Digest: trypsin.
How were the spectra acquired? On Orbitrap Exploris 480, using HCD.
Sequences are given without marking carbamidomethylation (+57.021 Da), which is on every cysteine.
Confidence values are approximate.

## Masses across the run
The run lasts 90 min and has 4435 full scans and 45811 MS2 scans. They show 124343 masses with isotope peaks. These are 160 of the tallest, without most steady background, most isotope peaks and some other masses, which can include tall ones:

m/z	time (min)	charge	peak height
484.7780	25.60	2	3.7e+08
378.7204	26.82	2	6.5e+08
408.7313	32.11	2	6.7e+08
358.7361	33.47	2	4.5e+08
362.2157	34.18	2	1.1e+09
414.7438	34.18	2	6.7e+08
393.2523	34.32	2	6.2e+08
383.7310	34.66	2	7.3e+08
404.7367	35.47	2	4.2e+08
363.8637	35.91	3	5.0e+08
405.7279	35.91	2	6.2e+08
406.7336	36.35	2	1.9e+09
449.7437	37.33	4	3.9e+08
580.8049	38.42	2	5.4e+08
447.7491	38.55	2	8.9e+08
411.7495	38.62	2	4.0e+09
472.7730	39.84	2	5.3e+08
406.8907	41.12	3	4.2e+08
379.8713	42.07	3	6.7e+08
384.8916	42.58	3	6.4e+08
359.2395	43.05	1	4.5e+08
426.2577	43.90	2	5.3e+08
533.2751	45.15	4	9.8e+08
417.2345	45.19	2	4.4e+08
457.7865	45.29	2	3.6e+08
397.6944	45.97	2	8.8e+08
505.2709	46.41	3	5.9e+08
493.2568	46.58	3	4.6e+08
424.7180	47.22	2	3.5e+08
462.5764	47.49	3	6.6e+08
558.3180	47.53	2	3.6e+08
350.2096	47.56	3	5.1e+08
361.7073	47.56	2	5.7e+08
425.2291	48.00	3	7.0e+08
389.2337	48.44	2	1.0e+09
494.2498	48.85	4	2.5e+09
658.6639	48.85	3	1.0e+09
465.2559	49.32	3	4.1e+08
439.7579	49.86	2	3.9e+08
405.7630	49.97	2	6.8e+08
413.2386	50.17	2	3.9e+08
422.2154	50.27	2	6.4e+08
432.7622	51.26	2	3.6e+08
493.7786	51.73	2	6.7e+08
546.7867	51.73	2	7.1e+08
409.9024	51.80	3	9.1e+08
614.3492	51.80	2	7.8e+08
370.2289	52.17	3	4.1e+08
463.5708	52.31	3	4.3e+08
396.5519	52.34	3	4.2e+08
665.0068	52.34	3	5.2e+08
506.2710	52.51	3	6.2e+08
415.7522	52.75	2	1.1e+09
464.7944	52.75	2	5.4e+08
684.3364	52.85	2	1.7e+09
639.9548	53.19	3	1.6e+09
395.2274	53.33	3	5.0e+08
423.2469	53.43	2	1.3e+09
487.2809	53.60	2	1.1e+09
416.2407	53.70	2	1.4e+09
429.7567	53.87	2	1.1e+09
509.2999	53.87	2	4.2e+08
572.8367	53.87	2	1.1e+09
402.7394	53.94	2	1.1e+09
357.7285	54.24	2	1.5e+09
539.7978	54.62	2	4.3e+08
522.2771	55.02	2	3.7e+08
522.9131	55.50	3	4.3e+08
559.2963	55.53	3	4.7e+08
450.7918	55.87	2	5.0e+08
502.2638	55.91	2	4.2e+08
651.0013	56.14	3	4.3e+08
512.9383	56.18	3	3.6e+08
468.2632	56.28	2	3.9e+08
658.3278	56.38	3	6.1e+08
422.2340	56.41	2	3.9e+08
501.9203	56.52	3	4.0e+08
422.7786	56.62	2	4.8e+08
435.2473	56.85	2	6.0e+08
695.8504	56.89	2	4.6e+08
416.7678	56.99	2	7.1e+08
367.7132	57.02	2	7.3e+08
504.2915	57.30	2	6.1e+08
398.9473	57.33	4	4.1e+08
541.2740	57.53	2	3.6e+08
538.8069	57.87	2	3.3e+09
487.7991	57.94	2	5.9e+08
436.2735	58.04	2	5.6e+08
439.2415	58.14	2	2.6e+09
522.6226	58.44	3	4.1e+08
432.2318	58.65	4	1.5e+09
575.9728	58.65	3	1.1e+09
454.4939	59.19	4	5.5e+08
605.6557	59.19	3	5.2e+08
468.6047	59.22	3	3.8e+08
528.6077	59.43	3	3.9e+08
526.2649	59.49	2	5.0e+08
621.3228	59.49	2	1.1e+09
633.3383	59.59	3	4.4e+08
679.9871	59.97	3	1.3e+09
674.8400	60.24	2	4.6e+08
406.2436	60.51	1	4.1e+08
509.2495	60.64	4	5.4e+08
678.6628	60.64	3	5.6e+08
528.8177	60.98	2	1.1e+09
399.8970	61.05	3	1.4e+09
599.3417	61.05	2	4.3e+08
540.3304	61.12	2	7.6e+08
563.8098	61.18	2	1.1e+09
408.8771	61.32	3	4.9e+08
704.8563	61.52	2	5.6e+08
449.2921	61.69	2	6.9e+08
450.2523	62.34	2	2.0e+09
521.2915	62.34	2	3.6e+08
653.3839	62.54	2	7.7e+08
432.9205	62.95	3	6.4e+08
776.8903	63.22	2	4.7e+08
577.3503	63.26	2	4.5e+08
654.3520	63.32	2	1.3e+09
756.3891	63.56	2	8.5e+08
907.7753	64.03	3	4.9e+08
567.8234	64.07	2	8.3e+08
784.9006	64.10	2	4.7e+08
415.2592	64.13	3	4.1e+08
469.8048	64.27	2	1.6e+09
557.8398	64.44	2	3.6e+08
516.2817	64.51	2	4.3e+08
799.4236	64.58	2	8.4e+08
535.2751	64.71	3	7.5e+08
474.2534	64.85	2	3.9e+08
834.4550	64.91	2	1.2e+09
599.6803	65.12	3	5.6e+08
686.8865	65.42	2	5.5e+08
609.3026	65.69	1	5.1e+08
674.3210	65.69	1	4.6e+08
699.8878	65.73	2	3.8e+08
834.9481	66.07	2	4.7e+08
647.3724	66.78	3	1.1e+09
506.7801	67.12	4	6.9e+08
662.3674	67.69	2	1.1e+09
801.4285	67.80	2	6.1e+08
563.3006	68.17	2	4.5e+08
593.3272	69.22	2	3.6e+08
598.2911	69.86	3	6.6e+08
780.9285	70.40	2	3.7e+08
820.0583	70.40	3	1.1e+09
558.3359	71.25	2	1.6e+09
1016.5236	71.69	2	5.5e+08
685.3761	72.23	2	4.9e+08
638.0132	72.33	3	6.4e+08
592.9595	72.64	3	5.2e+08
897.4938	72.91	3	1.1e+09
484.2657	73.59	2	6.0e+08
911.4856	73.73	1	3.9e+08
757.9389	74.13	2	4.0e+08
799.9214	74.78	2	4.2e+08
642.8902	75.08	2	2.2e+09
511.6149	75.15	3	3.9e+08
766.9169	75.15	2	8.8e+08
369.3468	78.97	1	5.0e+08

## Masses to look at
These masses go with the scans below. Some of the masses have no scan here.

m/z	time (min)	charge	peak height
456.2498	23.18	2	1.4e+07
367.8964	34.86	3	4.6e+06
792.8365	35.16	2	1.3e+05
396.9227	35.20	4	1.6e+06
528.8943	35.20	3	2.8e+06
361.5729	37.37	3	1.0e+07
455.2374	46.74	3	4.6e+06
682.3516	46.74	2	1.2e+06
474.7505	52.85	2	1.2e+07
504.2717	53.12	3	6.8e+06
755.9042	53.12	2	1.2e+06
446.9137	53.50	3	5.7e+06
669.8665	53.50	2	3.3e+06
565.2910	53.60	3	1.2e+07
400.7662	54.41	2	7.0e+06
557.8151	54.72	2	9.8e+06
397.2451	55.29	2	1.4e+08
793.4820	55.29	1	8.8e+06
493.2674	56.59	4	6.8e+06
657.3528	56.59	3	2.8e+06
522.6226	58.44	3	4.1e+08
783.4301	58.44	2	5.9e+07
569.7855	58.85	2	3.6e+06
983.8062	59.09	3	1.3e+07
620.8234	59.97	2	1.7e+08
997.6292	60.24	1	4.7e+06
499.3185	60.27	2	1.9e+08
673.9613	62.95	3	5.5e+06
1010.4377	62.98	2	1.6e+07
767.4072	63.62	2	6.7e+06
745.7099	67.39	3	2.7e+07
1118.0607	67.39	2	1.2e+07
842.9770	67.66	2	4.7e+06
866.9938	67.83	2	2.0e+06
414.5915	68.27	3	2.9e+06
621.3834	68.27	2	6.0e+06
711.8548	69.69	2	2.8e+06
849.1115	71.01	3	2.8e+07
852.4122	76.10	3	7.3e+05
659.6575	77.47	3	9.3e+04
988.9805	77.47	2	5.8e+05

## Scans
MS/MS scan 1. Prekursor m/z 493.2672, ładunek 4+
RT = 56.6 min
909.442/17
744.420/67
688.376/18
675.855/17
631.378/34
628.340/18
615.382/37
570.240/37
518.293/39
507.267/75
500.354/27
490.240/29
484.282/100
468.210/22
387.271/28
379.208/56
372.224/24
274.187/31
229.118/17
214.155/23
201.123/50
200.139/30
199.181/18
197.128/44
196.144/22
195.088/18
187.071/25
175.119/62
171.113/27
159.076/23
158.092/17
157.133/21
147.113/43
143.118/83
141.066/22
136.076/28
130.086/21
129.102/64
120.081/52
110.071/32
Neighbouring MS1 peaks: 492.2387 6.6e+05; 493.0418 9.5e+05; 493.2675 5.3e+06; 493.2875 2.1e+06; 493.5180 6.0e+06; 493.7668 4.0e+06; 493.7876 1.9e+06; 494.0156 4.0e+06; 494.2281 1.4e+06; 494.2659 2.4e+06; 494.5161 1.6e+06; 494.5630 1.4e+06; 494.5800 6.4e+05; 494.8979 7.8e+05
Assigned peaks:
* 110.071 = imm H
* 120.081 = imm F
* 143.118 = a2+
* 158.092 = y1-NH3+
* 171.113 = b2+
* 175.119 = y1+
* 200.139 = a3+
* 379.208 = y3+
* 490.240 = y4-NH3+
* 507.267 = y4+
* 675.855 = b14++
* 909.442 = b10+
Shortlist:
- GLGHTGGTIDKLEAIQGFR (fairly confident, 90%)

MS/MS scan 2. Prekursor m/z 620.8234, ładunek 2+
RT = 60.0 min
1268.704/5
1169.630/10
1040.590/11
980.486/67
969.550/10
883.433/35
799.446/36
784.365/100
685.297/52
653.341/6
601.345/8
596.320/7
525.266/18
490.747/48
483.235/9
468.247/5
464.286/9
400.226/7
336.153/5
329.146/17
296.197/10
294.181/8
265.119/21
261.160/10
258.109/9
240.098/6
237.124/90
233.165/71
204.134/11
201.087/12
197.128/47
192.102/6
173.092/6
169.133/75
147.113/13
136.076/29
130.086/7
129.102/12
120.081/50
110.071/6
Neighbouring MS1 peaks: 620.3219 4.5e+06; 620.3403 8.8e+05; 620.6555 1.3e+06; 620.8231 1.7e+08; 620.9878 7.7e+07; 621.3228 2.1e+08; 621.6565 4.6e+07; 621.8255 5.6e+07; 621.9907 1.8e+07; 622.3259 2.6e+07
Assigned peaks:
* 120.081 = imm F
* 129.102 = y1-H2O+
* 130.086 = y1-NH3+
* 147.113 = y1+
* 169.133 = int PV-CO
* 197.128 = int PV
* 233.165 = a2+
* 261.160 = b2+
* 294.181 = y2+
* 296.197 = int PVV
* 468.247 = y4+
* 490.747 = y9++
* 525.266 = y5+
* 685.297 = y6+
* 784.365 = y7+
* 883.433 = y8+
* 980.486 = y9+
Shortlist:
- FIPVVCGSSFK (confident, 99%)
Looks chimeric with: TYAEQVEAGLPTHFIGK/3 at m/z 620.99, with y2+ 204.134, b2+ 265.119, b3+ 336.153, y4+ 464.286, y5+ 601.345, y7+ 799.446, y9+ 969.550, y10+ 1040.590, y11+ 1169.630, y12+ 1268.704

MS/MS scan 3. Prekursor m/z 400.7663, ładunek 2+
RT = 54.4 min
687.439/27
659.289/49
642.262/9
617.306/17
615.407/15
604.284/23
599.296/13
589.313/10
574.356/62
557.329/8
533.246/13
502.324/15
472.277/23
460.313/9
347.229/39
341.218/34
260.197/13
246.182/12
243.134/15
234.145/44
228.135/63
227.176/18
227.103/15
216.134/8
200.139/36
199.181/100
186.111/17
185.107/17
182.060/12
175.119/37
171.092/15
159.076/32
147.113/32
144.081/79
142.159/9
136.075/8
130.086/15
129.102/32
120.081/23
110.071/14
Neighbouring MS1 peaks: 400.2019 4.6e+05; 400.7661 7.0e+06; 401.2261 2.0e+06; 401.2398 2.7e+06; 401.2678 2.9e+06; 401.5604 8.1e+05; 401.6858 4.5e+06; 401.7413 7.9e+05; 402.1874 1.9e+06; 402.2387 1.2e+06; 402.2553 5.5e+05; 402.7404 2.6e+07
Assigned peaks:
* 129.102 = y1-H2O+
* 130.086 = y1-NH3+
* 147.113 = y1+
* 199.181 = a2+
* 216.134 = y2-H2O+
* 227.176 = b2+
* 234.145 = y2+
* 341.218 = b3+
* 347.229 = y3+
* 460.313 = y4+
* 557.329 = y5-NH3+
* 574.356 = y5+
* 687.439 = y6+
Shortlist:
- LINIISK (fairly confident, 95%)

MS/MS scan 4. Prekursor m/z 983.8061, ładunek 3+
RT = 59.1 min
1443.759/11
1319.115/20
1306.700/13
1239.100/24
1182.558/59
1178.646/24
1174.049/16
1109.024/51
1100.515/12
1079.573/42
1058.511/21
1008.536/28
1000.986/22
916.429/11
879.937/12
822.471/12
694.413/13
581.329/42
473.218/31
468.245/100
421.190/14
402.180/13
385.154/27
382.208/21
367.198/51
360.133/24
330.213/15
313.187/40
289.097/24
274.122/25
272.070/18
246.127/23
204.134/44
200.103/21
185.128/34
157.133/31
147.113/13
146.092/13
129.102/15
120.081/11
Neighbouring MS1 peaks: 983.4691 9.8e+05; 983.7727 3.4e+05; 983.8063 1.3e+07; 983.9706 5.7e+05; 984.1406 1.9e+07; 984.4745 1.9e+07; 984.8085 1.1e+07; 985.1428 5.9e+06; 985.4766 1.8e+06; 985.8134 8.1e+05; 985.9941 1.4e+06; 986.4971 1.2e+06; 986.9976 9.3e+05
Assigned peaks:
* 120.081 = imm F
* 129.102 = y1-H2O+
* 147.113 = y1+
* 157.133 = a2+
* 185.128 = b2+
* 200.103 = int AQ
* 204.134 = y2+
* 246.127 = int CL-CO
* 274.122 = int CL
* 289.097 = int QC
* 313.187 = b3+
* 360.133 = int AQC
* 367.198 = y3+
* 402.180 = int QCL
* 421.190 = int CLF
* 468.245 = y4+
* 473.218 = b4+
* 581.329 = y5+
* 694.413 = y6+
* 822.471 = y7+
* 879.937 = y16++
* 1000.986 = y18++
* 1008.536 = y9+
* 1079.573 = y10+
* 1100.515 = y20-NH3++
* 1109.024 = y20++
* 1174.049 = y21-NH3++
* 1178.646 = y11+
* 1182.558 = y21++
* 1239.100 = y22++
* 1306.700 = y12+
* 1319.115 = y23++
* 1443.759 = y13+
Shortlist:
- IAQCLFTDNQGEEHQVAGEQIITYGK (confident, 99%)

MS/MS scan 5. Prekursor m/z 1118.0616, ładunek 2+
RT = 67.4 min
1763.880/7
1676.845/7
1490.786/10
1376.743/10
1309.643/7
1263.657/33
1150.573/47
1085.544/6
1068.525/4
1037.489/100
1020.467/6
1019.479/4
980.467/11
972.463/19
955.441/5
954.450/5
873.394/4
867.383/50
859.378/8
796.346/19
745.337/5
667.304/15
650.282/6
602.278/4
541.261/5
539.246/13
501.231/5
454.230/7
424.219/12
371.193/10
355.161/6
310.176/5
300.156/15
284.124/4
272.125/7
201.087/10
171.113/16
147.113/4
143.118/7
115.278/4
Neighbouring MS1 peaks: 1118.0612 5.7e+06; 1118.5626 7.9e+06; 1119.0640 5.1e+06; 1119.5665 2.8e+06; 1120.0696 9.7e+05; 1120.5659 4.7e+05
Assigned peaks:
* 143.118 = a2+
* 147.113 = y1+
* 171.113 = b2+
* 201.087 = int AE
* 272.125 = int AEA
* 300.156 = b3+
* 310.176 = y2+
* 371.193 = b4+
* 424.219 = y3+
* 454.230 = b5-H2O+
* 539.246 = y4+
* 541.261 = b6-H2O+
* 650.282 = y5-NH3+
* 667.304 = y5+
* 745.337 = b8+
* 796.346 = y6+
* 859.378 = b9+
* 867.383 = y7+
* 954.450 = b10-H2O+
* 955.441 = b10-NH3+
* 972.463 = b10+
* 980.467 = y8+
* 1019.479 = y9-H2O+
* 1020.467 = y9-NH3+
* 1037.489 = y9+
* 1068.525 = y20++
* 1085.544 = b11+
* 1150.573 = y10+
* 1263.657 = y11+
* 1376.743 = y12+
* 1490.786 = y13+
* 1676.845 = y15+
* 1763.880 = y16+
Shortlist:
- VAEATSGENLLIGIAEQDNYK (confident, 99%)

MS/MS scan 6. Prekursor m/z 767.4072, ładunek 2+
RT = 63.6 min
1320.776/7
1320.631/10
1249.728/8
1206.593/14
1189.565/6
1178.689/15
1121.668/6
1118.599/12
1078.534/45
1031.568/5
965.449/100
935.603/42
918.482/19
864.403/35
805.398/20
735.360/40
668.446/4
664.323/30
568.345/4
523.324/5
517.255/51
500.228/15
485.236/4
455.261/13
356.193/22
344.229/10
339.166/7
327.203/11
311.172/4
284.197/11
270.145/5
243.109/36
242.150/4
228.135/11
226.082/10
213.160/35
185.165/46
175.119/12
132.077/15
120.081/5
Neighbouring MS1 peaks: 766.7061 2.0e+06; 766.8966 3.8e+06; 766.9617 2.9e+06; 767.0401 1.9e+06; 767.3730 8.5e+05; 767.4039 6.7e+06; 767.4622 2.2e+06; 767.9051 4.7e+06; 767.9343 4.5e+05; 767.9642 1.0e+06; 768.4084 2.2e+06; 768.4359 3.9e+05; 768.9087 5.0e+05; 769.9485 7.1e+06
Assigned peaks:
* 175.119 = y1+
* 270.145 = b3-H2O+
* 485.236 = b5-H2O+
* 805.398 = y7+
* 918.482 = y8+
* 1031.568 = y9+
* 1118.599 = y10+
Shortlist:
- STVQSILGQSMNLR (fairly confident, 90%)
Looks chimeric with: VLNQLTEAFPNMR/2 at m/z 766.90, with b2+ 213.160, b3+ 327.203, b4+ 455.261, y4+ 517.255, b5+ 568.345, y5+ 664.323, y6+ 735.360, y7+ 864.403, y8+ 965.449, y9+ 1078.534, y10+ 1206.593, y11+ 1320.631

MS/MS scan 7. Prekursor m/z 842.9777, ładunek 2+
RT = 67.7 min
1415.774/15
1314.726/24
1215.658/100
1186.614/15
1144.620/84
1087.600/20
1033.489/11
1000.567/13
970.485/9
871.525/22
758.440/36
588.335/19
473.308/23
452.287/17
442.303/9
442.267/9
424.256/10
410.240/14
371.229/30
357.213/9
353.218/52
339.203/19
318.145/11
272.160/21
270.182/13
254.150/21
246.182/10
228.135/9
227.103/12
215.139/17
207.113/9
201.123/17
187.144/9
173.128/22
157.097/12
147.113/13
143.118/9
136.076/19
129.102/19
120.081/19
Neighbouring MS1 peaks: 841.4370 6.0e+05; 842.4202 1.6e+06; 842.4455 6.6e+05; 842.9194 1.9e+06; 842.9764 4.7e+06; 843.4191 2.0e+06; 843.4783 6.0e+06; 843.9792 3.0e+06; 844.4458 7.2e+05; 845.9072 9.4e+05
Assigned peaks:
* 129.102 = a2+
* 147.113 = y1+
* 157.097 = b2+
* 173.128 = int TV-CO
* 187.144 = int IT-CO
* 201.123 = int TV
* 215.139 = int IT
* 228.135 = int NI
* 246.182 = y2+
* 254.150 = int GIT-H2O
* 270.182 = b3+
* 272.160 = int GIT
* 353.218 = b4-H2O+
* 371.229 = b4+
* 452.287 = b5-H2O+
* 473.308 = y4+
* 588.335 = y5+
* 758.440 = y7+
* 871.525 = y8+
* 1000.567 = y9+
* 1087.600 = y10+
* 1144.620 = y11+
* 1215.658 = y12+
* 1314.726 = y13+
* 1415.774 = y14+
Shortlist:
- VGITVAGSELGIDNIVK (confident, 99%)

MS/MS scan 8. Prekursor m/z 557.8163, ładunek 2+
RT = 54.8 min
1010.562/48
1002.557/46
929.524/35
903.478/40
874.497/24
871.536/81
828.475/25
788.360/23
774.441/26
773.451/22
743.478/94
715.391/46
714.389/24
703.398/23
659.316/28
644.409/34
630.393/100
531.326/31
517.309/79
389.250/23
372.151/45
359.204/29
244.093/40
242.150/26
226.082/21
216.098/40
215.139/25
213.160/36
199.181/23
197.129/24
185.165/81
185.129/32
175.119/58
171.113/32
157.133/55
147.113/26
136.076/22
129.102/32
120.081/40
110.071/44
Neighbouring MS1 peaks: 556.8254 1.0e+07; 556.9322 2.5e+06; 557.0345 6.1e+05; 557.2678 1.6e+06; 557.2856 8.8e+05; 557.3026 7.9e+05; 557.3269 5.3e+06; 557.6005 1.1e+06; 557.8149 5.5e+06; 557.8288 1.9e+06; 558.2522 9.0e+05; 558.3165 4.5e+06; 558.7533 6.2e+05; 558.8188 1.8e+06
Assigned peaks:
* 175.119 = y1+
* 216.098 = a2+
* 226.082 = b2-H2O+
* 244.093 = b2+
* 372.151 = b3+
* 389.250 = y3+
* 517.309 = y4+
* 630.393 = y5+
* 743.478 = y6+
* 871.536 = y7+
Shortlist:
- NEQLIQLTR (confident, 99%)
Looks chimeric with: IGATEIVIGSR/2 at m/z 558.33, with b2+ 171.113, b3+ 242.150, y5+ 531.326, y6+ 644.409, y7+ 773.451, y8+ 874.497, y10+ 1002.557

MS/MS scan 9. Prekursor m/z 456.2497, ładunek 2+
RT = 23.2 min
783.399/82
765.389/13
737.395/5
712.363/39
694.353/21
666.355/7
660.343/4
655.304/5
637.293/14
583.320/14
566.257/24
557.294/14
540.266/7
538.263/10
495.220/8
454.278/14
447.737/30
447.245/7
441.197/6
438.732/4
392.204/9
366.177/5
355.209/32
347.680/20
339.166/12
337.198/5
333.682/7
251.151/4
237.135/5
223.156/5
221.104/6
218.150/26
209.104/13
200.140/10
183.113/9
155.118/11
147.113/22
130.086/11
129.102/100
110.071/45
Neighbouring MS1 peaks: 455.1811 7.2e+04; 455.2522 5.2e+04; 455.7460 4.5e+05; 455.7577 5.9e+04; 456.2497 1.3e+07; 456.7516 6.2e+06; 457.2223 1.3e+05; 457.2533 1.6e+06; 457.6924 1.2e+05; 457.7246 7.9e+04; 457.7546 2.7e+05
Assigned peaks:
* 110.071 = imm H
* 129.102 = y1-H2O+
* 130.086 = y1-NH3+
* 147.113 = y1+
* 183.113 = b2-NH3+
* 200.140 = b2+
* 209.104 = int HA
* 218.150 = y2+
* 221.104 = b4-NH3++
* 237.135 = int VH
* 337.198 = y3-H2O+
* 339.166 = b6-NH3++
* 347.680 = b6++
* 355.209 = y3+
* 366.177 = int EVH
* 392.204 = y7++
* 441.197 = b4-NH3+
* 447.245 = precursor-H2O++
* 447.737 = precursor-NH3++
* 454.278 = y4+
* 495.220 = int EEVH
* 540.266 = b5-NH3+
* 557.294 = b5+
* 583.320 = y5+
* 666.355 = a6+
* 694.353 = b6+
* 712.363 = y6+
* 737.395 = a7+
* 765.389 = b7+
* 783.399 = y7+
Shortlist:
- KAEEVHAK (confident, 99%)

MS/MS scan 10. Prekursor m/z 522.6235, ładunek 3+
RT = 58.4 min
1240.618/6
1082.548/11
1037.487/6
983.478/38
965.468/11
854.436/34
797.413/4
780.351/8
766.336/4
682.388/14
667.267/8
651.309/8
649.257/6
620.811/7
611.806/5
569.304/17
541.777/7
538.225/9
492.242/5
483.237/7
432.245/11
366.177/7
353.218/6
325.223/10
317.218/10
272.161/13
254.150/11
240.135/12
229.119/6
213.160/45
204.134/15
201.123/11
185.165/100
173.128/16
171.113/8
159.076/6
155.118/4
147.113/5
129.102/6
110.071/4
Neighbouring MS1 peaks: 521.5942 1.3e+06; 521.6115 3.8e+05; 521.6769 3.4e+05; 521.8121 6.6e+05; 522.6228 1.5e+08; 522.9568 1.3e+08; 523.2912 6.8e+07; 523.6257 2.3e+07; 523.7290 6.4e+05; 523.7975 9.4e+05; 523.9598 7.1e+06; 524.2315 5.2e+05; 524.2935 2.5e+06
Assigned peaks:
* 110.071 = imm H
* 129.102 = y1-H2O+
* 147.113 = y1+
* 159.076 = int GT
* 171.113 = int LG
* 173.128 = int TV-CO
* 185.165 = a2+
* 201.123 = int TV
* 204.134 = y2+
* 213.160 = b2+
* 229.119 = int VE
* 254.150 = int LGT-H2O
* 272.161 = int LGT
* 317.218 = y3+
* 366.177 = int DIH
* 432.245 = y4+
* 483.237 = y9-H2O++
* 492.242 = y9++
* 541.777 = y10++
* 569.304 = y5+
* 611.806 = y12-H2O++
* 620.811 = y12++
* 682.388 = y6+
* 797.413 = y7+
* 854.436 = y8+
* 965.468 = y9-H2O+
* 983.478 = y9+
* 1082.548 = y10+
* 1240.618 = y12+
Shortlist:
- IVLGTVEGDIHDIGK (leaning, 75%)
- IVLGTVEGDLHDIGK (doubtful, 20%)
Leucine and isoleucine cannot be told apart here.

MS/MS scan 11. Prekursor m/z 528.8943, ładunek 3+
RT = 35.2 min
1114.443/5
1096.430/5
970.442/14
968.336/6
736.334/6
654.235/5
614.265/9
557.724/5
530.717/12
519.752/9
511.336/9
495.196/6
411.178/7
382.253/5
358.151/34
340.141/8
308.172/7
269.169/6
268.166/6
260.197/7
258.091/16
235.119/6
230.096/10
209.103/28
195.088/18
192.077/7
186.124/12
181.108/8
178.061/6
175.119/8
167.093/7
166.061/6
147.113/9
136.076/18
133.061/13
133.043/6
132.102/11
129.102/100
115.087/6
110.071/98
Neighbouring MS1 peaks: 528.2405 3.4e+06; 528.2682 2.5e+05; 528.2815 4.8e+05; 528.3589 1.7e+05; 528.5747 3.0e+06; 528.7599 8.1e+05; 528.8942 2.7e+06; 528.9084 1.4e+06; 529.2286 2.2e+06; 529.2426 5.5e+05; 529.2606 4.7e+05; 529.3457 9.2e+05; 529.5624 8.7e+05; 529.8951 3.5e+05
Assigned peaks:
* 110.071 = imm H
* 132.102 = y1+
* 133.043 = imm C(cam)
* 136.076 = imm Y
* 260.197 = y2+
* 340.141 = b3-H2O+
* 358.151 = b3+
* 614.265 = y11++
* 654.235 = b12-H2O++
* 736.334 = y7+
* 970.442 = y9+
Shortlist:
- YGHPCPHCDGSGKI (fairly confident, 90%)

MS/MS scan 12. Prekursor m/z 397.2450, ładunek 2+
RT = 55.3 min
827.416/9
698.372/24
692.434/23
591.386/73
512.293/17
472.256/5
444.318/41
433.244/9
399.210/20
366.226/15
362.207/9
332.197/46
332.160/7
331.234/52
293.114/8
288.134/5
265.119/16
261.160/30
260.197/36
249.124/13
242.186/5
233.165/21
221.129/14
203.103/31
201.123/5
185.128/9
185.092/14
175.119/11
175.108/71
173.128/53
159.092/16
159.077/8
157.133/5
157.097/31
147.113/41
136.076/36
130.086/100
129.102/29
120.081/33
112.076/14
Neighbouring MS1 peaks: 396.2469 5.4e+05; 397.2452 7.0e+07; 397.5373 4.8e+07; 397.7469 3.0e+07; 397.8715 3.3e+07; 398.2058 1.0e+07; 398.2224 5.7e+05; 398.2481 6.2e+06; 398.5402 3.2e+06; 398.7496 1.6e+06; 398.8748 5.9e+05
Assigned peaks:
* 120.081 = imm F
* 129.102 = y1-H2O+
* 130.086 = y1-NH3+
* 147.113 = y1+
* 157.133 = int IA-CO
* 175.108 = a2+
* 185.092 = b2-H2O+
* 185.128 = int IA
* 203.103 = b2+
* 221.129 = int TF-CO
* 233.165 = int FI-CO
* 242.186 = y2-H2O+
* 249.124 = int TF
* 260.197 = y2+
* 261.160 = int FI
* 331.234 = y3+
* 332.160 = b3-H2O+
* 332.197 = int FIA
* 362.207 = int TFI
* 433.244 = int TFIA
* 444.318 = y4+
* 591.386 = y5+
* 692.434 = y6+
Shortlist:
- TTFIALK (confident, 99%)

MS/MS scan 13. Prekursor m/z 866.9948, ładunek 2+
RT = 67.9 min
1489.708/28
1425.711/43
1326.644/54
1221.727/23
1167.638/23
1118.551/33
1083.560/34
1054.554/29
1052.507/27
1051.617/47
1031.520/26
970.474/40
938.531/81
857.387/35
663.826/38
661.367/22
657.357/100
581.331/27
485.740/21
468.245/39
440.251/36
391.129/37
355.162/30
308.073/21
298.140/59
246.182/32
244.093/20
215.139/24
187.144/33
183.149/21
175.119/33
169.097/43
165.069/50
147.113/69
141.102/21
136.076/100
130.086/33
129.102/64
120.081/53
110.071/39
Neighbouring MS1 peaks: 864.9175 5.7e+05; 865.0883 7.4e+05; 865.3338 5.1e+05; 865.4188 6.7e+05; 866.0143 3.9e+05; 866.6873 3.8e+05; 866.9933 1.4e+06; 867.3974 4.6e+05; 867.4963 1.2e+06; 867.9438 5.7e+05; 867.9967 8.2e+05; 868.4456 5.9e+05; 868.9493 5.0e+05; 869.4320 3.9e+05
Assigned peaks:
* 129.102 = y1-H2O+
* 130.086 = y1-NH3+
* 147.113 = y1+
* 187.144 = a2+
* 215.139 = b2+
* 246.182 = y2+
* 298.140 = int PAE
* 355.162 = int PAEG
* 468.245 = int PAEGL
* 581.331 = int PAEGLL
* 657.357 = y6+
* 938.531 = y9+
* 1051.617 = y10+
* 1221.727 = y12+
Shortlist:
- TLPAEGLLAPLPAENVK (fairly confident, 90%)

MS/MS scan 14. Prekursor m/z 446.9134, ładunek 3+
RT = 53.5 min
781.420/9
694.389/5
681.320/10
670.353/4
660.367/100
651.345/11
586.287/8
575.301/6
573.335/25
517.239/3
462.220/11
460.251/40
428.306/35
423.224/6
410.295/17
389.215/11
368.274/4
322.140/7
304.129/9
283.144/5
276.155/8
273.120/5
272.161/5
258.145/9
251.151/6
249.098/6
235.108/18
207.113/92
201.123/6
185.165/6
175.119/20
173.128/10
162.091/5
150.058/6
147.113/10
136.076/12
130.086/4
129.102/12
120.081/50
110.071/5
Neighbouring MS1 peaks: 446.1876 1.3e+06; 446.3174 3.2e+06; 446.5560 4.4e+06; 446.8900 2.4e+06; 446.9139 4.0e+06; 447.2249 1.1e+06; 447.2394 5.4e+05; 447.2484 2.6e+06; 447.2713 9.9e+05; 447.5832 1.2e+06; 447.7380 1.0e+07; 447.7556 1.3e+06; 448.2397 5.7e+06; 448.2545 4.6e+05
Assigned peaks:
* 110.071 = imm H
* 129.102 = y1-H2O+
* 130.086 = y1-NH3+
* 147.113 = y1+
* 251.151 = b2+
* 258.145 = y2-H2O+
* 276.155 = y2+
* 462.220 = y4+
* 575.301 = y5+
* 651.345 = b6+
Shortlist:
- HLISAEIIGEEK (fairly confident, 90%)

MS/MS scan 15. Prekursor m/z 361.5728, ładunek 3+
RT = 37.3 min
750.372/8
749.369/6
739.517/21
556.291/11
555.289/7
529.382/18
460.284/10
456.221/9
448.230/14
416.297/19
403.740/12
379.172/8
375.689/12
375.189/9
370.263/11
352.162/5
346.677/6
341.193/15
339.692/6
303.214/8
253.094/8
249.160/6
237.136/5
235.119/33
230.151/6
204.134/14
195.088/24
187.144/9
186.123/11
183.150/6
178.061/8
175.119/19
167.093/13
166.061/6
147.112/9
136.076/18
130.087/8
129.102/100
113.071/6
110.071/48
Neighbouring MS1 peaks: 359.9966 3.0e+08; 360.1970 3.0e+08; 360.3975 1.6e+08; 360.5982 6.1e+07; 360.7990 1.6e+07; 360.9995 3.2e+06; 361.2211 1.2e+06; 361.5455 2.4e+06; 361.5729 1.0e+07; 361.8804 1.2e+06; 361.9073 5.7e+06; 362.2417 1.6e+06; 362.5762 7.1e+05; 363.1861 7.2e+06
Assigned peaks:
* 175.119 = y1+
* 303.214 = y2+
* 370.263 = y6++
* 416.297 = y3+
* 529.382 = y4+
* 739.517 = y6+
Shortlist:
- TNKPILLKR (confident, 99%)
Looks chimeric with: TKPHVNVGTIGHVDHGK/5 at m/z 360.00, with y1+ 147.112, y2+ 204.134, b2+ 230.151, y3+ 341.193, y4+ 456.221, y5+ 555.289, y7+ 749.369

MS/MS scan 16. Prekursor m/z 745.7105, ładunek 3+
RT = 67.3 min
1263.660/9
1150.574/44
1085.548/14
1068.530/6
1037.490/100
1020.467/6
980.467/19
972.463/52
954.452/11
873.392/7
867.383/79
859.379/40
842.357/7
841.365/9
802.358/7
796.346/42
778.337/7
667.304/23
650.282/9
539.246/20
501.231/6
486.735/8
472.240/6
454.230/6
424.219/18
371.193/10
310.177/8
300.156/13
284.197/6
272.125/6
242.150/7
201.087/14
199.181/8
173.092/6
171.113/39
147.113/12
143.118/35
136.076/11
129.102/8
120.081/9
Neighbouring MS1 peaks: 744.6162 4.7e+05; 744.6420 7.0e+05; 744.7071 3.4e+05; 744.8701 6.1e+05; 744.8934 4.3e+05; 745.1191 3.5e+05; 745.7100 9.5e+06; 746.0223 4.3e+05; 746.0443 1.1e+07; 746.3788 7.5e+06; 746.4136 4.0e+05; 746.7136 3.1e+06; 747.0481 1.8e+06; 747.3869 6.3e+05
The same neutral mass as scan 5, in a different charge state and at about the same time. Shared peaks include scan 5's y5+, y6+, y7+, y8+, y9+, y10+, y11+ and y20++.
Assigned peaks:
* 129.102 = y1-H2O+
* 136.076 = imm Y
* 143.118 = a2+
* 147.113 = y1+
* 171.113 = b2+
* 173.092 = int AT
* 201.087 = int AE
* 242.150 = int GIA
* 272.125 = int AEA
* 284.197 = int LIG
* 300.156 = b3+
* 310.177 = y2+
* 371.193 = b4+
* 424.219 = y3+
* 454.230 = b5-H2O+
* 472.240 = b5+
* 539.246 = y4+
* 650.282 = y5-NH3+
* 667.304 = y5+
* 778.337 = y6-H2O+
* 796.346 = y6+
* 841.365 = b9-H2O+
* 842.357 = b9-NH3+
* 859.379 = b9+
* 867.383 = y7+
* 954.452 = b10-H2O+
* 972.463 = b10+
* 980.467 = y8+
* 1020.467 = y9-NH3+
* 1037.490 = y9+
* 1068.530 = y20++
* 1085.548 = b11+
* 1150.574 = y10+
* 1263.660 = y11+
Shortlist:
- VAEATSGENLLIGIAEQDNYK (confident, 99%)

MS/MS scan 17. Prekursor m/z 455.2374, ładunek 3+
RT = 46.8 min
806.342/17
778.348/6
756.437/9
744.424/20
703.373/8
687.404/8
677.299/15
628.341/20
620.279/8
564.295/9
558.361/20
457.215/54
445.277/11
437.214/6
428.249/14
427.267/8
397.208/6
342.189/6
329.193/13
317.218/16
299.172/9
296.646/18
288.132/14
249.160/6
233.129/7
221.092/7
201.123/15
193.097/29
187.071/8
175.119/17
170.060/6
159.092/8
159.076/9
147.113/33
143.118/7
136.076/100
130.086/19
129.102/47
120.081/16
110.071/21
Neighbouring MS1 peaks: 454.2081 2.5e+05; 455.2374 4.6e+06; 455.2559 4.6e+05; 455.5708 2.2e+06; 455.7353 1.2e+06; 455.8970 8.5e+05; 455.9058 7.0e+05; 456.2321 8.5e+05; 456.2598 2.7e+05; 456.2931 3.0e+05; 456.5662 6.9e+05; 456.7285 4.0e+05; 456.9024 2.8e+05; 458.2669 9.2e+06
Assigned peaks:
* 129.102 = y1-H2O+
* 130.086 = y1-NH3+
* 136.076 = imm Y
* 147.113 = y1+
* 159.076 = int GE-CO
* 187.071 = int GE
* 193.097 = int YG-CO
* 221.092 = int YG
* 299.172 = int LQG
* 317.218 = y3+
* 342.189 = b3+
* 427.267 = y4-H2O+
* 428.249 = y4-NH3+
* 445.277 = y4+
* 457.215 = b4+
* 558.361 = y5+
* 620.279 = b5+
* 677.299 = b6+
* 687.404 = y6+
* 744.424 = y7+
* 778.348 = a7+
* 806.342 = b7+
Shortlist:
- GRQDYGELQGLK (confident, 99%)

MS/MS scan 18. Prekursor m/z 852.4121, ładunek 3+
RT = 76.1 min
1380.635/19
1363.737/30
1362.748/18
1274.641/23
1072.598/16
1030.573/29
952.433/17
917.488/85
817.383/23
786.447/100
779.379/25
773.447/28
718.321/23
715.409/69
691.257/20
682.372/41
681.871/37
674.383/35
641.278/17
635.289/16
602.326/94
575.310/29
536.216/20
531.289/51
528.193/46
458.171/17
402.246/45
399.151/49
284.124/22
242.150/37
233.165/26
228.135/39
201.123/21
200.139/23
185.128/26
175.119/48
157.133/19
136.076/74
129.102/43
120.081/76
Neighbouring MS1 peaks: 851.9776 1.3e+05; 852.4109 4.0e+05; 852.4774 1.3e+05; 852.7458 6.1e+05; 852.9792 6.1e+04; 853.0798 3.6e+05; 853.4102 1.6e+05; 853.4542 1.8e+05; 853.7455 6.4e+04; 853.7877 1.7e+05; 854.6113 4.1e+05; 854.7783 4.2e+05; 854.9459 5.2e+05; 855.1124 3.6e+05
Assigned peaks:
* 120.081 = imm F
* 136.076 = imm Y
* 157.133 = int AL-CO
* 175.119 = y1+
* 185.128 = int AL
* 201.123 = int VT
* 228.135 = int GGL
* 233.165 = a2+
* 284.124 = int PGE
* 399.151 = int PGED
* 402.246 = y4+
* 528.193 = int PGEDE
* 531.289 = y5+
* 536.216 = b4+
* 602.326 = y6+
* 635.289 = b5+
* 641.278 = int PGEDEL
* 715.409 = y7+
* 718.321 = b6-H2O+
* 779.379 = y15++
* 786.447 = y8+
* 917.488 = y9+
* 1030.573 = y10+
* 1274.641 = y12+
Shortlist:
- FICDVTVYPGEDELMALAEGGLR (confident, 99%)

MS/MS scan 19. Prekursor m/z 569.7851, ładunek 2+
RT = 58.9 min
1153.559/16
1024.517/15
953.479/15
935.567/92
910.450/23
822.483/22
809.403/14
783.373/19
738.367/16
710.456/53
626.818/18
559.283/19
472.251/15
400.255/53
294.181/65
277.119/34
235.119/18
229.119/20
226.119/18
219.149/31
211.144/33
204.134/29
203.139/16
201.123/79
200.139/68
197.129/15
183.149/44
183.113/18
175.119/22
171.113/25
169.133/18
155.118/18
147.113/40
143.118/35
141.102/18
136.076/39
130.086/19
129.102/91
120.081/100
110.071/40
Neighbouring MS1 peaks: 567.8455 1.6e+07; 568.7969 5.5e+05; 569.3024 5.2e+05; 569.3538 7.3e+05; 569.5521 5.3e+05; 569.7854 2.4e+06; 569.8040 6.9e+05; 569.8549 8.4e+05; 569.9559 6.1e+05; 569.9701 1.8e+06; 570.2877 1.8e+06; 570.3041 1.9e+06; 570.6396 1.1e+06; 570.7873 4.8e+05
Assigned peaks:
* 129.102 = y1-H2O+
* 130.086 = y1-NH3+
* 136.076 = imm Y
* 147.113 = y1+
* 200.139 = y2-H2O+
* 201.123 = a2+
* 229.119 = b2+
* 738.367 = y6+
* 809.403 = y7+
* 910.450 = y8+
Shortlist:
- DITALEDYAK (fairly confident, 90%)

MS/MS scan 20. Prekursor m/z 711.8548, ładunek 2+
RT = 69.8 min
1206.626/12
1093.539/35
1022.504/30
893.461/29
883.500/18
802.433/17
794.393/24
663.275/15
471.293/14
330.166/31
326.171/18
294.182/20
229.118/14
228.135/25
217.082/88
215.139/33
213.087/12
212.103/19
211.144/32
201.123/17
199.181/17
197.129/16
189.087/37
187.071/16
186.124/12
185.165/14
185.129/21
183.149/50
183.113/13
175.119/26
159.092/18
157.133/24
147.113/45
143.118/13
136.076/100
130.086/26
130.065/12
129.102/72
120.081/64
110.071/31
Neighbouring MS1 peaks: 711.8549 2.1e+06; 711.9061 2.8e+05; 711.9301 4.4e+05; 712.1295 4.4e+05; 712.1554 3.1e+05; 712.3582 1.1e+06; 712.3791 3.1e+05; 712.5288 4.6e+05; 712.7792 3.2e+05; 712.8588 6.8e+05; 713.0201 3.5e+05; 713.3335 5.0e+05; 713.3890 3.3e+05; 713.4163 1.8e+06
Assigned peaks:
* 120.081 = imm F
* 129.102 = y1-H2O+
* 130.086 = y1-NH3+
* 147.113 = y1+
* 189.087 = a2+
* 217.082 = b2+
* 294.182 = y2+
* 330.166 = b3+
* 794.393 = y6+
* 893.461 = y7+
* 1022.504 = y8+
* 1093.539 = y9+
* 1206.626 = y10+
Shortlist:
- SELAEVEEEIFK (confident, 99%)

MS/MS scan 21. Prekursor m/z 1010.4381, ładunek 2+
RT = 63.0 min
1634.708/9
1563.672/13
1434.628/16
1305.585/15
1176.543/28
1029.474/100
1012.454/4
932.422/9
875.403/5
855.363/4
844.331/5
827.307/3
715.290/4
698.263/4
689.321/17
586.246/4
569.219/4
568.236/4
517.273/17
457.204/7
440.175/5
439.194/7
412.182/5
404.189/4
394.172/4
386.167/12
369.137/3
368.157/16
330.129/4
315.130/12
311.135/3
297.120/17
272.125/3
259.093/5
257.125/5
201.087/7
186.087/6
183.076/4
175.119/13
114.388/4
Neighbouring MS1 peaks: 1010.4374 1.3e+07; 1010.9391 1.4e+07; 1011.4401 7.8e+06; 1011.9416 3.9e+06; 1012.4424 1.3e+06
Assigned peaks:
* 175.119 = y1+
* 183.076 = b2-H2O+
* 186.087 = int AN
* 201.087 = b2+
* 257.125 = int ANA
* 259.093 = int EE
* 272.125 = int AAE
* 297.120 = b3-H2O+
* 315.130 = b3+
* 330.129 = int AEE
* 368.157 = b4-H2O+
* 369.137 = b4-NH3+
* 386.167 = b4+
* 404.189 = y3+
* 439.194 = b5-H2O+
* 440.175 = b5-NH3+
* 457.204 = b5+
* 517.273 = y4+
* 568.236 = b6-H2O+
* 569.219 = b6-NH3+
* 586.246 = b6+
* 689.321 = y6+
* 698.263 = b7-NH3+
* 715.290 = b7+
* 827.307 = b8-NH3+
* 844.331 = b8+
* 875.403 = y7+
* 932.422 = y8+
* 1012.454 = y9-NH3+
* 1029.474 = y9+
* 1176.543 = y10+
* 1305.585 = y11+
* 1434.628 = y12+
* 1563.672 = y13+
* 1634.708 = y14+
Shortlist:
- EANAAEEEFPGWGDLNDR (confident, 99%)

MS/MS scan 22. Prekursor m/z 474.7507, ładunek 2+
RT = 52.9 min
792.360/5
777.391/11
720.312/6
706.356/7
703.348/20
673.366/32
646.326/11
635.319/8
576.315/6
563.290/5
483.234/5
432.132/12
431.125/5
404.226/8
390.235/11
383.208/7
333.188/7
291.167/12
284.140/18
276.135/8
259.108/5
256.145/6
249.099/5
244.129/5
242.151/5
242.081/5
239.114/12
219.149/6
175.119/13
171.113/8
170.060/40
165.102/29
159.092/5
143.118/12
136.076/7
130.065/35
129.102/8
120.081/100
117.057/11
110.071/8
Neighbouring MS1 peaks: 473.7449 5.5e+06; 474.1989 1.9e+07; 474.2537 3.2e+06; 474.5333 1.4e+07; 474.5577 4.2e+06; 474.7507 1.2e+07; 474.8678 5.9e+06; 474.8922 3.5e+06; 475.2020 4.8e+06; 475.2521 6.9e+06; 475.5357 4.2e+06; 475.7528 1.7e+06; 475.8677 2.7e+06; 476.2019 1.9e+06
Assigned peaks:
* 120.081 = imm F
* 129.102 = y1-H2O+
* 159.092 = imm W
* 244.129 = int VSG
* 259.108 = b2-NH3+
* 276.135 = b2+
* 291.167 = y3+
* 383.208 = int PWV
* 390.235 = y4+
* 576.315 = y5+
* 673.366 = y6+
Shortlist:
- FQPWVSGK (confident, 98%)

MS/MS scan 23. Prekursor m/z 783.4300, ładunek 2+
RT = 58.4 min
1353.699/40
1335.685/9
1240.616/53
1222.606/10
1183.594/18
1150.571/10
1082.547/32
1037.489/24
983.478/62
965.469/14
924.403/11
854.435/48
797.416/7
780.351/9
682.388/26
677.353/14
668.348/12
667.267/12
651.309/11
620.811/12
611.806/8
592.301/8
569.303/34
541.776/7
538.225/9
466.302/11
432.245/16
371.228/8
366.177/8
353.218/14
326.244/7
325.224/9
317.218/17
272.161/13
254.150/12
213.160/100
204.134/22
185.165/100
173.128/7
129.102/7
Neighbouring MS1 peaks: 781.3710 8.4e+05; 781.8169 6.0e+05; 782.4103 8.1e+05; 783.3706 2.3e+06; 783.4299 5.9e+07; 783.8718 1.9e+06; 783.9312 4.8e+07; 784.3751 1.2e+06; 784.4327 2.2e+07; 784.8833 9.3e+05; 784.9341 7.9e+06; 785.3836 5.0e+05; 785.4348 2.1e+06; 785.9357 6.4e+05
Assigned peaks:
* 129.102 = y1-H2O+
* 185.165 = a2+
* 204.134 = y2+
* 213.160 = b2+
* 254.150 = int LGT-H2O
* 272.161 = int LGT
* 317.218 = y3+
* 326.244 = b3+
* 366.177 = int DIH
* 371.228 = int VLGT
* 432.245 = y4+
* 466.302 = b5-H2O+
* 541.776 = y10++
* 569.303 = y5+
* 592.301 = y11++
* 611.806 = y12-H2O++
* 620.811 = y12++
* 668.348 = y13-H2O++
* 677.353 = y13++
* 682.388 = y6+
* 797.416 = y7+
* 854.435 = y8+
* 965.469 = y9-H2O+
* 983.478 = y9+
* 1082.547 = y10+
* 1183.594 = y11+
* 1222.606 = y12-H2O+
* 1240.616 = y12+
* 1335.685 = y13-H2O+
* 1353.699 = y13+
Shortlist:
- IVLGTVEGDIHDIGK (leaning, 75%)
- IVLGTVEGDLHDIGK (doubtful, 20%)
Leucine and isoleucine cannot be told apart here.

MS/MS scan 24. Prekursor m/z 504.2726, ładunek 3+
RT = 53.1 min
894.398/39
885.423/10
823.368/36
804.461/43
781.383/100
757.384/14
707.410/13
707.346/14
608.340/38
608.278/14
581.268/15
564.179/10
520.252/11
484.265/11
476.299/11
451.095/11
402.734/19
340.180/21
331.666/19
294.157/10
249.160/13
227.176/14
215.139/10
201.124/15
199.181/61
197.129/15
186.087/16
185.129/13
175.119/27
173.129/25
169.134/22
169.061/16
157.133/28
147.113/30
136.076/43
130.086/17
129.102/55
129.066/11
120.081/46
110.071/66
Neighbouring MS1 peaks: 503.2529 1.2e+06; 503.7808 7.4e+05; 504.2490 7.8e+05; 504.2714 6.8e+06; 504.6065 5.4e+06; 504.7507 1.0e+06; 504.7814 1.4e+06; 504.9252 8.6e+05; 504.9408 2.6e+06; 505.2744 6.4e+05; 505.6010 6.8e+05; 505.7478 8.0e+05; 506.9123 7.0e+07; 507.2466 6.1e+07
Assigned peaks:
* 110.071 = imm H
* 120.081 = imm F
* 129.102 = y1-H2O+
* 130.086 = y1-NH3+
* 147.113 = y1+
* 169.061 = b2-NH3+
* 186.087 = b2+
* 294.157 = int VHG
* 402.734 = y7++
* 608.278 = b6+
* 608.340 = y5+
* 707.346 = b7+
* 707.410 = y6+
* 804.461 = y7+
Shortlist:
- GQEVHGVPVFNTVK (fairly confident, 90%)

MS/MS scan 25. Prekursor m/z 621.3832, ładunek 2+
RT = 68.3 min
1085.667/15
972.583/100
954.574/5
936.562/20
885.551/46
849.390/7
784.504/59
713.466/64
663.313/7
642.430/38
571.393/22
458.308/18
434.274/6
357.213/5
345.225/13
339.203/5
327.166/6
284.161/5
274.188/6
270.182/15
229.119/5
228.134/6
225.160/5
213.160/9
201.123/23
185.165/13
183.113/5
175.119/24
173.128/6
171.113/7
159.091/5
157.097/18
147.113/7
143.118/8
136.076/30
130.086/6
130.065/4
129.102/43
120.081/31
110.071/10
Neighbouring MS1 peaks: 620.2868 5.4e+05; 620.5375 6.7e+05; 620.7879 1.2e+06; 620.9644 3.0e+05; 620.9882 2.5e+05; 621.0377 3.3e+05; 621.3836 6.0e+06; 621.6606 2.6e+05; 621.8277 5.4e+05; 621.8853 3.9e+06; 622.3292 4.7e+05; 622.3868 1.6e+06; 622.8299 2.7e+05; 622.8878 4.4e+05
Assigned peaks:
* 129.102 = a2+
* 143.118 = int AV-CO
* 157.097 = b2+
* 171.113 = int AV
* 173.128 = int IS-CO
* 175.119 = y1+
* 183.113 = int IS-H2O
* 185.165 = int VI-CO
* 201.123 = int IS
* 213.160 = int VI
* 270.182 = b3+
* 274.188 = y2+
* 339.203 = b4-H2O+
* 345.225 = y3+
* 357.213 = b4+
* 434.274 = y9-H2O++
* 458.308 = y4+
* 571.393 = y5+
* 642.430 = y6+
* 713.466 = y7+
* 784.504 = y8+
* 885.551 = y9+
* 954.574 = y10-H2O+
* 972.583 = y10+
* 1085.667 = y11+
Shortlist:
- GVISTAAALIAVR (confident, 99%)

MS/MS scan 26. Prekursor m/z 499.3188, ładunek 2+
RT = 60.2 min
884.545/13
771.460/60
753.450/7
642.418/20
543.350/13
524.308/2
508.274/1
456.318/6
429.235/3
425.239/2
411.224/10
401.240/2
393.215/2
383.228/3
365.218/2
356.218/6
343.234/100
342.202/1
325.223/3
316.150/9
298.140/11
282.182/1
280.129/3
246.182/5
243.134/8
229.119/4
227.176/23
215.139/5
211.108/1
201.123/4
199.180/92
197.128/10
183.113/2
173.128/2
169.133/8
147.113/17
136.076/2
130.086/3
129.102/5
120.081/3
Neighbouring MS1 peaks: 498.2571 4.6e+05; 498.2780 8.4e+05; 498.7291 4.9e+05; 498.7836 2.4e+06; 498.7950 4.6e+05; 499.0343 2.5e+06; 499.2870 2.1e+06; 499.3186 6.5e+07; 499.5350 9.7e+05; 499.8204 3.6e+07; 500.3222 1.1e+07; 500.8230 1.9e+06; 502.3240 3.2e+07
Assigned peaks:
* 129.102 = y1-H2O+
* 130.086 = y1-NH3+
* 147.113 = y1+
* 169.133 = int PV-CO
* 173.128 = int SI-CO
* 183.113 = int SI-H2O
* 197.128 = int PV
* 199.180 = a2+
* 201.123 = int SI
* 211.108 = int EV-H2O
* 215.139 = int IE-CO
* 227.176 = b2+
* 229.119 = int EV
* 243.134 = int IE
* 246.182 = y2+
* 298.140 = int EVS-H2O
* 316.150 = int EVS
* 325.223 = y3-H2O+
* 342.202 = int IEV
* 343.234 = y3+
* 356.218 = b3+
* 429.235 = int IEVS
* 456.318 = y4+
* 524.308 = b5-H2O+
* 543.350 = y5+
* 642.418 = y6+
* 753.450 = y7-H2O+
* 771.460 = y7+
* 884.545 = y8+
Shortlist:
- IIEVSIPVK (confident, 99%)

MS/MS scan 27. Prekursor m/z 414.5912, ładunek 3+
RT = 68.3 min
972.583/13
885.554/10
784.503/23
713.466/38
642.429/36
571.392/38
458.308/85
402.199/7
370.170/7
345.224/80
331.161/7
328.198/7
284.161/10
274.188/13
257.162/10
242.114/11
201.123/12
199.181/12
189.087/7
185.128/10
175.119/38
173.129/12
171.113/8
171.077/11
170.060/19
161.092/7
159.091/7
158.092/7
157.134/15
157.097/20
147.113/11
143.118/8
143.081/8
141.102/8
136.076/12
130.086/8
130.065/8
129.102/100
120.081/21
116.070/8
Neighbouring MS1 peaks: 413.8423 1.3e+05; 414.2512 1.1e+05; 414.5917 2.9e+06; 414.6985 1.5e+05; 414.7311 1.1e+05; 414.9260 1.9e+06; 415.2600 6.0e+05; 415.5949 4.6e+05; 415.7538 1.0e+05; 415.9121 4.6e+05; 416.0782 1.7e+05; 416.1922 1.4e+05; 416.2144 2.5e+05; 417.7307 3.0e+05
The same neutral mass as scan 25, in a different charge state and at about the same time. The peaks in common include scan 25's y3+, y4+, y5+, y6+, y7+, y8+, y9+ and y10+.
Assigned peaks:
* 129.102 = a2+
* 143.081 = int AA
* 143.118 = int AV-CO
* 157.097 = b2+
* 157.134 = int AL-CO
* 158.092 = y1-NH3+
* 161.092 = int ST-CO
* 171.077 = int ST-H2O
* 171.113 = int AV
* 173.129 = int IS-CO
* 175.119 = y1+
* 185.128 = int AL
* 189.087 = int ST
* 201.123 = int IS
* 257.162 = y2-NH3+
* 274.188 = y2+
* 328.198 = y3-NH3+
* 331.161 = int STAA
* 345.224 = y3+
* 458.308 = y4+
* 571.392 = y5+
* 642.429 = y6+
* 713.466 = y7+
* 784.503 = y8+
* 885.554 = y9+
* 972.583 = y10+
Shortlist:
- GVISTAAALIAVR (confident, 99%)

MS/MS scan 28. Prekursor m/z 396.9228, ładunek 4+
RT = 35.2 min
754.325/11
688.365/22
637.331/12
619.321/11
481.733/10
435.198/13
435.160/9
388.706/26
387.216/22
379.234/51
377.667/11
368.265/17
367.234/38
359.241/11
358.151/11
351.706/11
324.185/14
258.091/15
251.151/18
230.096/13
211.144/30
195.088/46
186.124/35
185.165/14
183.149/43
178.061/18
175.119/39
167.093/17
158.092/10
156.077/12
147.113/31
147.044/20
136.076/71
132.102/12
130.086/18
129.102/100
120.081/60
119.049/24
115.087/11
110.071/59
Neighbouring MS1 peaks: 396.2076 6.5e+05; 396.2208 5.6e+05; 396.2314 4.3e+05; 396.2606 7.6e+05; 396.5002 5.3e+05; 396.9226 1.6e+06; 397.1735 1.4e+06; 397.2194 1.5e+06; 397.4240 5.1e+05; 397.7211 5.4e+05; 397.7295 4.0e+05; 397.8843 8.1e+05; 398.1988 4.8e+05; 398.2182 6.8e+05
Assigned peaks:
* 110.071 = imm H
* 132.102 = y1+
* 136.076 = imm Y
* 358.151 = b3+
Shortlist:
- YGHPCPHCDGSGKI (tentative, 60%)
- another sequence or form (tentative, 40%)

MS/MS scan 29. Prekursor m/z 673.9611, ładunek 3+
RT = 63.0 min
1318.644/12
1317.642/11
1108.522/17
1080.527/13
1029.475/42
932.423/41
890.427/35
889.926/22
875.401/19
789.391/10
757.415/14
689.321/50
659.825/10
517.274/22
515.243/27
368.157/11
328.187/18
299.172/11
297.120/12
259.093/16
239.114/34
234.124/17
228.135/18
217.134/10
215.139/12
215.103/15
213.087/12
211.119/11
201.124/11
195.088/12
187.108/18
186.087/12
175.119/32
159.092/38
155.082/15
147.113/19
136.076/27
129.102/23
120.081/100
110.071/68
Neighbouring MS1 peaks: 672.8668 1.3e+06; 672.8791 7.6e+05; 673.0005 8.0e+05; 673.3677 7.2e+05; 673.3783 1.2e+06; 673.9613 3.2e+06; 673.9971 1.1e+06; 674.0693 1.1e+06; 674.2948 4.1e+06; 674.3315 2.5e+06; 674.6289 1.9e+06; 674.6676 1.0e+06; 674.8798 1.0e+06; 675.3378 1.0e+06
Same neutral mass as scan 21, in a different charge state and at about the same time. The peaks in common include scan 21's y1+, y4+, y6+, y7+, y8+ and y9+.
Assigned peaks:
* 120.081 = imm F
* 155.082 = int PG
* 159.092 = imm W
* 175.119 = y1+
* 186.087 = int AN
* 228.135 = int LN
* 259.093 = int EE
* 297.120 = b3-H2O+
* 368.157 = b4-H2O+
* 515.243 = y9++
* 517.274 = y4+
* 689.321 = y6+
* 875.401 = y7+
* 932.423 = y8+
* 1029.475 = y9+
Shortlist:
- EANAAEEEFPGWGDLNDR (fairly confident, 90%)

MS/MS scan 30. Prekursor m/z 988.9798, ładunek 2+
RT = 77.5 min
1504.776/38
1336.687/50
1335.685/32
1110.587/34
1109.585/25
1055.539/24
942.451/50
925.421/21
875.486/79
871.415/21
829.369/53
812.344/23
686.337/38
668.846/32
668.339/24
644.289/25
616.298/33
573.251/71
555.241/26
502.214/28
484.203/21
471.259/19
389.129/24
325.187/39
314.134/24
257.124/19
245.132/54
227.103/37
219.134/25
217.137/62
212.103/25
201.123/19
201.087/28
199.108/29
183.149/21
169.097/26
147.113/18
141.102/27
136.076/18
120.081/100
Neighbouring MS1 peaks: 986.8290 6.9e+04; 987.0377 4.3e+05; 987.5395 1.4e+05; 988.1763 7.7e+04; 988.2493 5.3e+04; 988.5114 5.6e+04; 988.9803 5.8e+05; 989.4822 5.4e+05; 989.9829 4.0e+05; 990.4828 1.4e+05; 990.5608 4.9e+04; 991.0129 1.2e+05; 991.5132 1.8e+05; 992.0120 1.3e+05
Assigned peaks:
* 201.087 = b2+
* 201.123 = y2-H2O+
* 219.134 = y2+
* 257.124 = int ANA
* 389.129 = int DGTD
* 555.241 = b6-H2O+
* 573.251 = b6+
* 616.298 = a7+
* 644.289 = b7+
* 812.344 = b9-NH3+
* 829.369 = b9+
* 925.421 = b10-NH3+
* 942.451 = b10+
* 1055.539 = b11+
Shortlist:
- AEASDVANAILDGTDAIMLS (fairly confident, 90%)

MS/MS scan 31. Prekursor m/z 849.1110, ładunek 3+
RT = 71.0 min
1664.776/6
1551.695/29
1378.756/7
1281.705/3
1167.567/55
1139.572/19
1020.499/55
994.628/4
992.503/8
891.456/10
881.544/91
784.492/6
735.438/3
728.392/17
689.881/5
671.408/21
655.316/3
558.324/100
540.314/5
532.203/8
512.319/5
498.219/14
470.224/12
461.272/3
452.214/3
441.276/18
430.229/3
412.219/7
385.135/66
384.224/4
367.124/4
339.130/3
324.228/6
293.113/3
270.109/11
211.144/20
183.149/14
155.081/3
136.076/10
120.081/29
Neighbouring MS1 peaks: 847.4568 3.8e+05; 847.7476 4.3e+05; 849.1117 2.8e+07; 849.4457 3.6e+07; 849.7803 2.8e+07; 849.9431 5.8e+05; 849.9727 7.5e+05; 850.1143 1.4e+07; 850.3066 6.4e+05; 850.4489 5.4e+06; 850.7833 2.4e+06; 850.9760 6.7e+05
Assigned peaks:
* 120.081 = imm F
* 136.076 = imm Y
* 155.081 = int PG
* 183.149 = int IP-CO
* 211.144 = int IP
* 270.109 = int PGD
* 293.113 = int EY
* 324.228 = int IPI
* 385.135 = int PGDD
* 412.219 = int PGSGL
* 441.276 = y9++
* 461.272 = y5+
* 498.219 = int PGDDI
* 512.319 = b4+
* 540.314 = y6-H2O+
* 558.324 = y6+
* 671.408 = y7+
* 689.881 = y14++
* 728.392 = b6+
* 784.492 = y8+
* 881.544 = y9+
* 891.456 = b7+
* 992.503 = a8+
* 994.628 = y10+
* 1020.499 = b8+
* 1139.572 = a9+
* 1167.567 = b9+
* 1281.705 = y13+
* 1378.756 = y14+
* 1551.695 = b13+
* 1664.776 = b14+
Shortlist:
- RELLSEYEFPGDDIPIIPGSGLK (confident, 99%)

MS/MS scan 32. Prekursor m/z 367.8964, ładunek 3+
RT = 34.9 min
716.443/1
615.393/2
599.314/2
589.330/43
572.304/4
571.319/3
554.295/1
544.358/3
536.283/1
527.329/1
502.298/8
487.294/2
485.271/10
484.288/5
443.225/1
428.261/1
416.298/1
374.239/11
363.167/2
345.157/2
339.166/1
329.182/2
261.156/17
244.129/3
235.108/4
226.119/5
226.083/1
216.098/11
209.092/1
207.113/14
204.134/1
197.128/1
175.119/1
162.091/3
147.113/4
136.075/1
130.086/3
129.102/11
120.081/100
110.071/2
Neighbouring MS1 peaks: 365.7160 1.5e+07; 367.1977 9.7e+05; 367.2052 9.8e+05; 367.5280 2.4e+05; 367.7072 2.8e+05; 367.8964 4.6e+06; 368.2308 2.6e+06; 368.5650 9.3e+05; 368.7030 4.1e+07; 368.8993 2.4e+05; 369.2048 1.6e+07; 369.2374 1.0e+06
Assigned peaks:
* 129.102 = y1-H2O+
* 130.086 = y1-NH3+
* 147.113 = y1+
* 416.298 = y3+
* 487.294 = b5+
* 527.329 = y4-NH3+
* 544.358 = y4+
* 615.393 = y5+
* 716.443 = y6+
Shortlist:
- KGSLTAQLRK (fairly confident, 90%)

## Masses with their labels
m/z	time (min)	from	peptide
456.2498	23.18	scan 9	KAEEVHAK
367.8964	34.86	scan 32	KGSLTAQLRK
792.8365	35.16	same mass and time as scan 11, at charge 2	YGHPCPHCDGSGKI
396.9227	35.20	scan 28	YGHPCPHCDGSGKI (uncertain)
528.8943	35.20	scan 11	YGHPCPHCDGSGKI
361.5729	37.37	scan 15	TNKPILLKR
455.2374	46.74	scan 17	GRQDYGELQGLK
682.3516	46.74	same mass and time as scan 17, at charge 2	GRQDYGELQGLK
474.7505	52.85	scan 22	FQPWVSGK
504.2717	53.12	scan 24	GQEVHGVPVFNTVK
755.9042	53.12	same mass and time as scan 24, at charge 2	GQEVHGVPVFNTVK
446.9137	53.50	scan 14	HLISAEIIGEEK
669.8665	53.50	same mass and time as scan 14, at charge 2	HLISAEIIGEEK
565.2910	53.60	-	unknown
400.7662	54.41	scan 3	LINIISK
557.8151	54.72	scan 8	NEQLIQLTR
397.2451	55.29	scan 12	TTFIALK
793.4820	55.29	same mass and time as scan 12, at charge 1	TTFIALK
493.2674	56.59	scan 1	GLGHTGGTIDKLEAIQGFR
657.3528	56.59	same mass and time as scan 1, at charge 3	GLGHTGGTIDKLEAIQGFR
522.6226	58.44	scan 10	IVLGTVEGDIHDIGK (I or L uncertain)
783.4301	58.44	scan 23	IVLGTVEGDIHDIGK (I or L uncertain)
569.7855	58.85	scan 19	DITALEDYAK
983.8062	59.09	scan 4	IAQCLFTDNQGEEHQVAGEQIITYGK
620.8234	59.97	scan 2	FIPVVCGSSFK
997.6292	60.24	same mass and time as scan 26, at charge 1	IIEVSIPVK
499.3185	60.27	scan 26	IIEVSIPVK
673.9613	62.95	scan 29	EANAAEEEFPGWGDLNDR
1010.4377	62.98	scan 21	EANAAEEEFPGWGDLNDR
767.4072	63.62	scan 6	STVQSILGQSMNLR
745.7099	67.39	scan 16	VAEATSGENLLIGIAEQDNYK
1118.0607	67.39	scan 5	VAEATSGENLLIGIAEQDNYK
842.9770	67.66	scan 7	VGITVAGSELGIDNIVK
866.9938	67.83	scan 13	TLPAEGLLAPLPAENVK
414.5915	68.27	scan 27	GVISTAAALIAVR
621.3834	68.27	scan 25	GVISTAAALIAVR
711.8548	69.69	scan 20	SELAEVEEEIFK
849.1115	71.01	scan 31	RELLSEYEFPGDDIPIIPGSGLK
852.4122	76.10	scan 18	FICDVTVYPGEDELMALAEGGLR
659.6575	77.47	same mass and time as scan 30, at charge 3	AEASDVANAILDGTDAIMLS
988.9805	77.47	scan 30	AEASDVANAILDGTDAIMLS